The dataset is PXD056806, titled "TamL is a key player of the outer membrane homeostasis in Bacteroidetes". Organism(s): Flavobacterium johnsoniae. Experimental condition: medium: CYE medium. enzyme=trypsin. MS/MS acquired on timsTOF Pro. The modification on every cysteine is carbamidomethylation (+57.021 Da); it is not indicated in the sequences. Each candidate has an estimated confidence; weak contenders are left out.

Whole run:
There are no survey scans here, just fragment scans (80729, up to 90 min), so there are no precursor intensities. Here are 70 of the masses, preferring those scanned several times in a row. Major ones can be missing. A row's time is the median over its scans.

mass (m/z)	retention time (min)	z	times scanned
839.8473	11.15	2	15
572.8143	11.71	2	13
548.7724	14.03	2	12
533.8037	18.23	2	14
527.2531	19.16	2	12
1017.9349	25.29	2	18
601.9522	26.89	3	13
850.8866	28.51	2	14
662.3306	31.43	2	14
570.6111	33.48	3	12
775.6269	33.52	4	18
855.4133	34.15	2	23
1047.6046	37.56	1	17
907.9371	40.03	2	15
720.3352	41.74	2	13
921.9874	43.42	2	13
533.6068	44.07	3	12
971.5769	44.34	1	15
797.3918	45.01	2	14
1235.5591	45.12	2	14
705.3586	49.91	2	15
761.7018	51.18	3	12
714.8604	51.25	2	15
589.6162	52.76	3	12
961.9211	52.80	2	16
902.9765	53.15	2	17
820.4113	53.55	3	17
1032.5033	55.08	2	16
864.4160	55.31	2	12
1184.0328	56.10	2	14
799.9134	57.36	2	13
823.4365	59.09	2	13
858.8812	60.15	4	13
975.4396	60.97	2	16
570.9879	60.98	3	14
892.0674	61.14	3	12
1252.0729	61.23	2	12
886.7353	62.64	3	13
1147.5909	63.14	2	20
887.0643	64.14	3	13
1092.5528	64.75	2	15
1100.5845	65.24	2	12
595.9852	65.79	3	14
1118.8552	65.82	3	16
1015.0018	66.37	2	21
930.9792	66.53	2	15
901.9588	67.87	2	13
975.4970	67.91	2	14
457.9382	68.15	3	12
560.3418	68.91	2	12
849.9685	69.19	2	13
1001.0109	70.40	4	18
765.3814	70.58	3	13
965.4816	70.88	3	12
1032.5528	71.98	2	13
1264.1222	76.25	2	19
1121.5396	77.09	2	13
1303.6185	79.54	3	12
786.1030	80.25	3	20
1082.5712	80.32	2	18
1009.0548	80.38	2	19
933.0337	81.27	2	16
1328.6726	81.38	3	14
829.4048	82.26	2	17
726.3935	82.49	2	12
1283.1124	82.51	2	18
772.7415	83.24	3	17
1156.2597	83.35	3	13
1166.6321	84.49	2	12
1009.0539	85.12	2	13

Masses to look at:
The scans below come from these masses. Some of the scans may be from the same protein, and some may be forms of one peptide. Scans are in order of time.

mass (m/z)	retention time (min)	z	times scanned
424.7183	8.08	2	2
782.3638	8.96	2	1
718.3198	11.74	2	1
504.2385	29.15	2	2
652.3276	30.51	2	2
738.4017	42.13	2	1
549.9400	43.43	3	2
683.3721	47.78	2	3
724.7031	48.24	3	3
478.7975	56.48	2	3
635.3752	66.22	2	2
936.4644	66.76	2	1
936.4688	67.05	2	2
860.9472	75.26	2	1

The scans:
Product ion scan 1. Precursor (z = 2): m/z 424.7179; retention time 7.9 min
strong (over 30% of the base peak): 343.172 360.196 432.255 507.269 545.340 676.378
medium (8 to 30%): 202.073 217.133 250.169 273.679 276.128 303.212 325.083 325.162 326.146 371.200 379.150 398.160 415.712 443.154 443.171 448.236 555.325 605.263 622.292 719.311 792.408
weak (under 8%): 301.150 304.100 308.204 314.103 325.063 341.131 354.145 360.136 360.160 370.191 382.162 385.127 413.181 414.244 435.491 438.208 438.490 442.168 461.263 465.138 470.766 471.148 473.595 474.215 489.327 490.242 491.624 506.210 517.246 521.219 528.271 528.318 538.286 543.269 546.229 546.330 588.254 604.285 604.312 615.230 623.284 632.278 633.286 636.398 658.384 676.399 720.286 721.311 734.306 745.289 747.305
Match: GDMLEKR
Match probability: 90%
Runners-up: none close
Source protein: Candidate beta-glycosidase Glycoside hydrolase family 30 (Fjoh_1563, A5FJM1)
Ions assigned:
303.21  y2
432.26  y3
545.34  y4
676.38  y5
304.10  b3
546.23  b5
414.24  y3-H2O
528.32  y4-NH3
415.71  prec-H2O++
360.16  DML internal

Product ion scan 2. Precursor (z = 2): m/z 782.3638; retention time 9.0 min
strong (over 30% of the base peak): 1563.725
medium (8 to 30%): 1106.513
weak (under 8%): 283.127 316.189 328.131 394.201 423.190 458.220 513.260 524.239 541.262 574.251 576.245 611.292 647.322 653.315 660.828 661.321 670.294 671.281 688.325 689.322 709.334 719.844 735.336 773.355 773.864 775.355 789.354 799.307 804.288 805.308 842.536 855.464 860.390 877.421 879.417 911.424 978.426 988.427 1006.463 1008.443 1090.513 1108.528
Match: ENTLTETQNDDRK
Match probability: 90%
Runners-up: none close
Source protein: Uncharacterized protein (SAMN05444388_10780, A0A1M5QMV8)
Ions assigned:
647.32  y5
775.36  y6
1106.51  y9
660.83  y11++
458.22  b4
688.33  b6
789.35  b7
988.43  y8-NH3
709.33  y12-NH3++
541.26  b5-H2O
670.29  b6-H2O
671.28  b6-NH3
773.36  prec-H2O++
773.86  prec-NH3++
1563.73  prec
316.19  TLT internal

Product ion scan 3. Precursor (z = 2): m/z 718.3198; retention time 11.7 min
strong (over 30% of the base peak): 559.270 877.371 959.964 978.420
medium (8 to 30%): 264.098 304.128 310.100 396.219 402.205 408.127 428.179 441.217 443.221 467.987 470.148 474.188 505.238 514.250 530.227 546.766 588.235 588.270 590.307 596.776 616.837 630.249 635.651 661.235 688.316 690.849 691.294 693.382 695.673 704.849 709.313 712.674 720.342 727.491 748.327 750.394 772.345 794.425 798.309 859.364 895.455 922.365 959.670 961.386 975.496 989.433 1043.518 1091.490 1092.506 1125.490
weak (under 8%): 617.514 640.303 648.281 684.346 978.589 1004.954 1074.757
Against scan 2, the neutral mass is about 128.09 Da lighter. Shared peaks include that scan's b6. Shifted by that mass, divided by the ion's charge: scan 2's y9 to 978.42 (y8 here), y11++ to 596.78 (y10++ here).
Match: ENTLTETQNDDR
Match probability: 90%
Runners-up: none close
Source protein: Uncharacterized protein (SAMN05444388_10780, A0A1M5QMV8)
Ions assigned:
748.33  y6
877.37  y7
978.42  y8
1091.49  y9
596.78  y10++
559.27  b5
688.32  b6
630.25  y5-NH3
859.36  y7-H2O
961.39  y8-NH3
588.27  y10-NH3++
772.35  b7-NH3
709.31  prec-H2O++

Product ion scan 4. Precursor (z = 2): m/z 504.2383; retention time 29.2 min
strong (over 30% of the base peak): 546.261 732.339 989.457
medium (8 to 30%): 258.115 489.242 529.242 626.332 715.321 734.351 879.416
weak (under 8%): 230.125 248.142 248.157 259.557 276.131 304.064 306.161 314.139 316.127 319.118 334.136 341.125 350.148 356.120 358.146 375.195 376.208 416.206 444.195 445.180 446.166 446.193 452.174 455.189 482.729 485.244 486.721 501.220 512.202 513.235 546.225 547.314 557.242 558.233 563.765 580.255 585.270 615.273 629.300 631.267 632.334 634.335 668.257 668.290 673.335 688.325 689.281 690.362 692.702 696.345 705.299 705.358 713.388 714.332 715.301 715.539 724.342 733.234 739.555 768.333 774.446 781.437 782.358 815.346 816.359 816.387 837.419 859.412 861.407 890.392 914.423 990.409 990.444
Match: QFWGNAER
Match probability: 99%
Runners-up: none close
Source protein: Candidate beta-glycosidase Glycoside hydrolase family 30 (Fjoh_1563, A5FJM1)
Ions assigned:
375.20  y3
489.24  y4
546.26  y5
732.34  y6
879.42  y7
276.13  b2
529.24  y5-NH3
714.33  y6-H2O
715.32  y6-NH3
861.41  y7-H2O
444.20  b3-H2O
445.18  b3-NH3
501.22  b4-H2O
615.27  b5-H2O
815.35  b7-H2O
248.14  a2

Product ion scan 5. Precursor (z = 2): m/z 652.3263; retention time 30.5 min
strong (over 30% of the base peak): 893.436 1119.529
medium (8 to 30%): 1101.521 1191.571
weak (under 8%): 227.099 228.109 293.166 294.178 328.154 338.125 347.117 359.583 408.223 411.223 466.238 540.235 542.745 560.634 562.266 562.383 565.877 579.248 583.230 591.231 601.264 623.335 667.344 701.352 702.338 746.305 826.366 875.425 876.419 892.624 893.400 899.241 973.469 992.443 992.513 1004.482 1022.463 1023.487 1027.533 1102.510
Match: LAPEPETTGNFK
Match probability: 99%
Runners-up: none close
Source protein: DoxX protein (SAMN05444388_106127, A0A1M7CE43)
Ions assigned:
294.18  y2
408.22  y3
667.34  y6
893.44  y8
1119.53  y10
411.22  b4
875.43  y8-H2O
1101.52  y10-H2O
1102.51  y10-NH3

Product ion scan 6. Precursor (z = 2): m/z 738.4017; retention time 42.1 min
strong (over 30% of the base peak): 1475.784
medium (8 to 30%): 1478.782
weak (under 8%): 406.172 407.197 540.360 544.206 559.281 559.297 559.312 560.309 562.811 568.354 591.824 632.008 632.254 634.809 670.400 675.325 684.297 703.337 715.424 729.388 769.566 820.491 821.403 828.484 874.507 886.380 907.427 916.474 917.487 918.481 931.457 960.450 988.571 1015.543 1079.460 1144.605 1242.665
Match: RAQLVFSDPEVSK
Match probability: 90%
Runners-up: none close
Source protein: Candidate beta-glycosidase Glycoside hydrolase family 30 (Fjoh_1563, A5FJM1)
Ions assigned:
559.31  y5
568.35  b5
715.42  b6
917.49  b8
1242.67  b11
540.36  a5
729.39  prec-H2O++
1475.78  prec

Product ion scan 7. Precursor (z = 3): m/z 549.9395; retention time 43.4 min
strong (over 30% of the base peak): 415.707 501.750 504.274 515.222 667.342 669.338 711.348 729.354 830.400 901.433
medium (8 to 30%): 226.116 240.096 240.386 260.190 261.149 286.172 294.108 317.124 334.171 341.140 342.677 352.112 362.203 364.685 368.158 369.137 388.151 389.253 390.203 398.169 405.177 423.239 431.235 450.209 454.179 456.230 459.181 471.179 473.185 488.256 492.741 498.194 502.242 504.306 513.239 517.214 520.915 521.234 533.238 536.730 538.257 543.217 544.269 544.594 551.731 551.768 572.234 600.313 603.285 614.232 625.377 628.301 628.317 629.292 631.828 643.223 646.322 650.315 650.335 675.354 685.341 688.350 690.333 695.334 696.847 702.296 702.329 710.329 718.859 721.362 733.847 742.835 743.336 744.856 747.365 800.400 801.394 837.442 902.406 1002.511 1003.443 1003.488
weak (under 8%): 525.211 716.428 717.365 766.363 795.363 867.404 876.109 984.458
Match: QQEFLTAYYDKNK
Match probability: 99%
Runners-up: none close
Source protein: Candidate beta-glycosidase Glycoside hydrolase family 30 (Fjoh_1563, A5FJM1)
Ions assigned:
389.25  y3
504.27  y4
667.34  y5
334.17  y5++
830.40  y6
415.71  y6++
901.43  y7
501.75  y8++
631.83  y10++
533.24  b4
646.32  b5
747.37  b6
650.32  y5-NH3
492.74  y8-H2O++
240.10  b2-NH3
368.16  b3-H2O
369.14  b3-NH3
515.22  b4-H2O
628.32  b5-H2O
629.29  b5-NH3
729.35  b6-H2O
800.40  b7-H2O
742.84  b12-NH3++
544.27  prec-NH3+++
390.20  EFL internal
398.17  AYY internal
405.18  QEF internal
521.23  YDKN internal

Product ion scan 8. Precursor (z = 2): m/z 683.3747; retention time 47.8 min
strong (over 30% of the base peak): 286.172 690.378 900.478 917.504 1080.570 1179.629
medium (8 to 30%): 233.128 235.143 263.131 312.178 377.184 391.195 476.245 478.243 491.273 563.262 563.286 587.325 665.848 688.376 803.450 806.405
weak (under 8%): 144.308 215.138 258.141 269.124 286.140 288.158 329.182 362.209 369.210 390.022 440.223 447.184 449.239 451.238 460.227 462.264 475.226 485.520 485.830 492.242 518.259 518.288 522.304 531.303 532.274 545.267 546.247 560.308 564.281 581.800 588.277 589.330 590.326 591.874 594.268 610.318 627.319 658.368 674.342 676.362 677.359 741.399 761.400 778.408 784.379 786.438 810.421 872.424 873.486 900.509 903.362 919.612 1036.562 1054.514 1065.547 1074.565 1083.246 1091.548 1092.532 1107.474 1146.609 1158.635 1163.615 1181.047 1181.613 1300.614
Match: SVVYNITINSQK
Match probability: 99%
Runners-up: none close
Source protein: Candidate beta-glycosidase Glycoside hydrolase family 30 (Fjoh_1563, A5FJM1)
Ions assigned:
362.21  y3
476.25  y4
589.33  y5
690.38  y6
803.45  y7
917.50  y8
1080.57  y9
1179.63  y10
590.33  y10++
286.17  b3
449.24  b4
563.29  b5
676.36  b6
258.14  y2-NH3
786.44  y7-NH3
900.48  y8-NH3
532.27  y9-NH3++
581.80  y10-NH3++
545.27  b5-H2O
546.25  b5-NH3
658.37  b6-H2O
873.49  b8-NH3
1074.57  b10-NH3
215.14  IT internal
329.18  NIT internal
377.18  VYN internal
391.20  YNI internal
492.24  YNIT internal

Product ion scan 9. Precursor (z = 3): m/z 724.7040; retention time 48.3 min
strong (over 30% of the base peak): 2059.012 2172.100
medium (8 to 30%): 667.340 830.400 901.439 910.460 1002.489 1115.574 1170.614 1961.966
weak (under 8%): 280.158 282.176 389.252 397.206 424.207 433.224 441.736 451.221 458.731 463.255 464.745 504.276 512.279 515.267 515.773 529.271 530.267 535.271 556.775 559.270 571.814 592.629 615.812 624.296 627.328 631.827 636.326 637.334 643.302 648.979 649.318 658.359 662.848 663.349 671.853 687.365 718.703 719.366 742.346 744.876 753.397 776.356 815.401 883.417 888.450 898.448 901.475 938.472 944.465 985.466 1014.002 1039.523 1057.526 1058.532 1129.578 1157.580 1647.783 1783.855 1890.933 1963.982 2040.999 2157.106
Compared with scan 7, the neutral mass is about 524.29 Da heavier. The peaks in common include scan 7's y3, y4, y5, y6, y7 and y10++. Moved by the same mass: scan 7's b4 to 1057.53 (b9 here), b5 to 1170.61 (b10 here).
Match: LPADKQQEFLTAYYDKNK
Match probability: 99%
Runners-up: none close
Source protein: Candidate beta-glycosidase Glycoside hydrolase family 30 (Fjoh_1563, A5FJM1)
Ions assigned:
389.25  y3
504.28  y4
667.34  y5
830.40  y6
901.44  y7
451.22  y7++
1002.49  y8
1115.57  y9
631.83  y10++
1647.78  y13
888.45  y14++
1890.93  y15
1961.97  y16
2059.01  y17
282.18  b3
397.21  b4
910.46  b8
1057.53  b9
529.27  b9++
1170.61  b10
636.33  b11++
671.85  b12++
753.40  b13++
1783.86  b15
649.32  y5-H2O
883.42  y7-H2O
985.47  y8-NH3
815.40  y13-H2O++
2041.00  y17-H2O
1039.52  b9-H2O
627.33  b11-H2O++
662.85  b12-H2O++
663.35  b12-NH3++
744.88  b13-NH3++
718.70  prec-H2O+++
2172.10  prec
1058.53  b9 M+1

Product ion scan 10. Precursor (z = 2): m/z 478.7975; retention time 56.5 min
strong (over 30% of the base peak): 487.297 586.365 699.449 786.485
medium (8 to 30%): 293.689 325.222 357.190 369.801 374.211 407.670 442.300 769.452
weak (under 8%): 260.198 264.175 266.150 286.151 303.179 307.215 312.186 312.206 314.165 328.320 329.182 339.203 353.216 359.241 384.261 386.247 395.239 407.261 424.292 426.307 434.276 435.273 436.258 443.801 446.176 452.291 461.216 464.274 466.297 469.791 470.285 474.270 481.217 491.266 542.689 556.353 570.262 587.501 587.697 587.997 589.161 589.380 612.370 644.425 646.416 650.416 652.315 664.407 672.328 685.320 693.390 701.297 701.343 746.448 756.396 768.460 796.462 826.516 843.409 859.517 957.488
Match: GISIVLAGAR
Match probability: 99%
Runners-up: none close
Source protein: Aldo/keto reductase (Fjoh_4616, A5FAZ9)
Ions assigned:
303.18  y3
374.21  y4
487.30  y5
586.37  y6
293.69  y6++
699.45  y7
786.49  y8
286.15  y3-NH3
357.19  y4-NH3
768.46  y8-H2O
769.45  y8-NH3
353.22  b4-H2O
452.29  b5-H2O
469.79  prec-H2O++
470.29  prec-NH3++

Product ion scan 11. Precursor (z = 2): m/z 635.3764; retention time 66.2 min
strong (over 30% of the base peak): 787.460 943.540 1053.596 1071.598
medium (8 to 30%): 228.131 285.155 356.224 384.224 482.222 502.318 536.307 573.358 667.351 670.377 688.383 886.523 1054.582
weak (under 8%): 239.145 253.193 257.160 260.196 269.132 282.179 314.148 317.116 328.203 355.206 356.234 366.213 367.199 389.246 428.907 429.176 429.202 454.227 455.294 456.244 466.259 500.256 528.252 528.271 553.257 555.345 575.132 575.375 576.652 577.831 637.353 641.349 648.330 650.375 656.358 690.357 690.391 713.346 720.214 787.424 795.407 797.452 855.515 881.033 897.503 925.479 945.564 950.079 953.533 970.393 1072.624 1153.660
Match: VVQGVVDALELK
Match probability: 99%
Runners-up: none close
Source protein: Ribosomal RNA small subunit methyltransferase G (rsmG, A5FJ42)
Ions assigned:
260.20  y2
389.25  y3
502.32  y4
573.36  y5
688.38  y6
787.46  y7
886.52  y8
943.54  y9
1071.60  y10
536.31  y10++
384.22  b4
555.35  y5-H2O
670.38  y6-H2O
1053.60  y10-H2O
1054.58  y10-NH3
1153.66  y11-NH3
366.21  b4-H2O
367.20  b4-NH3
466.26  b5-NH3
228.13  VQ internal
285.16  VQG internal

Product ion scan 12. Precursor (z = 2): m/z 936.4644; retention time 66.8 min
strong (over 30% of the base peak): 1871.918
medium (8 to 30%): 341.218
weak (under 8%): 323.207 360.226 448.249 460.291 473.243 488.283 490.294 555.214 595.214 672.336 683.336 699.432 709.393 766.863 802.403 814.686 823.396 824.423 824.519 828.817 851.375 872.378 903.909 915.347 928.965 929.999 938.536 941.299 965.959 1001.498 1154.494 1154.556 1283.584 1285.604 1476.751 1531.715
Match: NLLFTEGCIEKFDASK
Match probability: 90%
Runners-up: none close
Source protein: Candidate beta-glycosidase Glycoside hydrolase family 30 (Fjoh_1563, A5FJM1)
Ions assigned:
824.42  y7
1154.56  y10
1283.58  y11
1531.72  y13
341.22  b3
488.28  b4
323.21  b3-H2O
460.29  a4
1871.92  prec

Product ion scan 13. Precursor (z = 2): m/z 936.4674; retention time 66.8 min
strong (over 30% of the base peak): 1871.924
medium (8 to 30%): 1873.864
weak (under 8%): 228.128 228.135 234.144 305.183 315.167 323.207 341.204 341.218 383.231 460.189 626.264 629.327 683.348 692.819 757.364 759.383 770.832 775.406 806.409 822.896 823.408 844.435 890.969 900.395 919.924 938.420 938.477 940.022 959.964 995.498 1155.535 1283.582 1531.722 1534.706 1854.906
The same precursor as scan 12 and at about the same time. The peaks in common include scan 12's b3, y11 and y13.
Match: NLLFTEGCIEKFDASK
Match probability: 90%
Runners-up: none close
Source protein: Candidate beta-glycosidase Glycoside hydrolase family 30 (Fjoh_1563, A5FJM1)
Ions assigned:
234.14  y2
305.18  y3
1283.58  y11
692.82  y12++
1531.72  y13
822.90  y14++
228.14  b2
341.22  b3
775.41  b7
806.41  y7-H2O
757.36  y13-H2O++
323.21  b3-H2O
1871.92  prec

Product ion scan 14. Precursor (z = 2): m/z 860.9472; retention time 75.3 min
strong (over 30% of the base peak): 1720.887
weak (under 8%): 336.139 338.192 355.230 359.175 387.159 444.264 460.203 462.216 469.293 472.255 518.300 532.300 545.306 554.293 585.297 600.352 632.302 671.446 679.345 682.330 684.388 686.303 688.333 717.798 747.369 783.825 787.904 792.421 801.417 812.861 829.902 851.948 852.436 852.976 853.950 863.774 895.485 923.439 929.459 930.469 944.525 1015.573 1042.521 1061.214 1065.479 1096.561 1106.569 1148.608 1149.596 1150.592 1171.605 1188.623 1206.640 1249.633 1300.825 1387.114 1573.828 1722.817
Match: FPNLTDLQIEQFQK
Match probability: 99%
Runners-up: none close
Source protein: Ribosomal RNA small subunit methyltransferase G (rsmG, A5FJ42)
Ions assigned:
679.35  y5
792.42  y6
1148.61  y9
1249.63  y10
1573.83  y13
359.18  b3
472.26  b4
688.33  b6
801.42  b7
929.46  b8
1171.61  b10
1015.57  y8-H2O
444.26  a4
851.95  prec-H2O++
852.44  prec-NH3++
1720.89  prec
930.47  b8 M+1

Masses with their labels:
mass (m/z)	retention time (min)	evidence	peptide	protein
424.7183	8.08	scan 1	GDMLEKR	Candidate beta-glycosidase Glycoside hydrolase family 30 (A5FJM1)
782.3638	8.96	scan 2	ENTLTETQNDDRK	Uncharacterized protein (A0A1M5QMV8)
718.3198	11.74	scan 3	ENTLTETQNDDR	Uncharacterized protein (A0A1M5QMV8)
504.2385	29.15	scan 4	QFWGNAER	Candidate beta-glycosidase Glycoside hydrolase family 30 (A5FJM1)
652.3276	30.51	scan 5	LAPEPETTGNFK	DoxX protein (A0A1M7CE43)
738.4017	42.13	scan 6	RAQLVFSDPEVSK	Candidate beta-glycosidase Glycoside hydrolase family 30 (A5FJM1)
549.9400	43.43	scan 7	QQEFLTAYYDKNK	Candidate beta-glycosidase Glycoside hydrolase family 30 (A5FJM1)
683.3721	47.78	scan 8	SVVYNITINSQK	Candidate beta-glycosidase Glycoside hydrolase family 30 (A5FJM1)
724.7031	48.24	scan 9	LPADKQQEFLTAYYDKNK	Candidate beta-glycosidase Glycoside hydrolase family 30 (A5FJM1)
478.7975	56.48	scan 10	GISIVLAGAR	Aldo/keto reductase (A5FAZ9)
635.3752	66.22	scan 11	VVQGVVDALELK	rsmG
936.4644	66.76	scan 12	NLLFTEGCIEKFDASK	Candidate beta-glycosidase Glycoside hydrolase family 30 (A5FJM1)
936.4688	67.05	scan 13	NLLFTEGCIEKFDASK	Candidate beta-glycosidase Glycoside hydrolase family 30 (A5FJM1)
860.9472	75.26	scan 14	FPNLTDLQIEQFQK	rsmG

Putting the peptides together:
- Scans 1, 4, 6, 7, 8, 9, 12 and 13: 7 peptides of Candidate beta-glycosidase Glycoside hydrolase family 30 (Fjoh_1563, A5FJM1). These scans cover residues 100-117, 281-299, 333-348, 350-357 and 461-472 of its 487 residues.
- Scans 2 and 3: 2 peptides of Uncharacterized protein (SAMN05444388_10780, A0A1M5QMV8). These scans cover residues 28-40 of its 304 residues.
- Scans 11 and 14: 2 peptides of Ribosomal RNA small subunit methyltransferase G (rsmG, A5FJ42). These scans cover residues 8-21 and 102-113 of its 209 residues.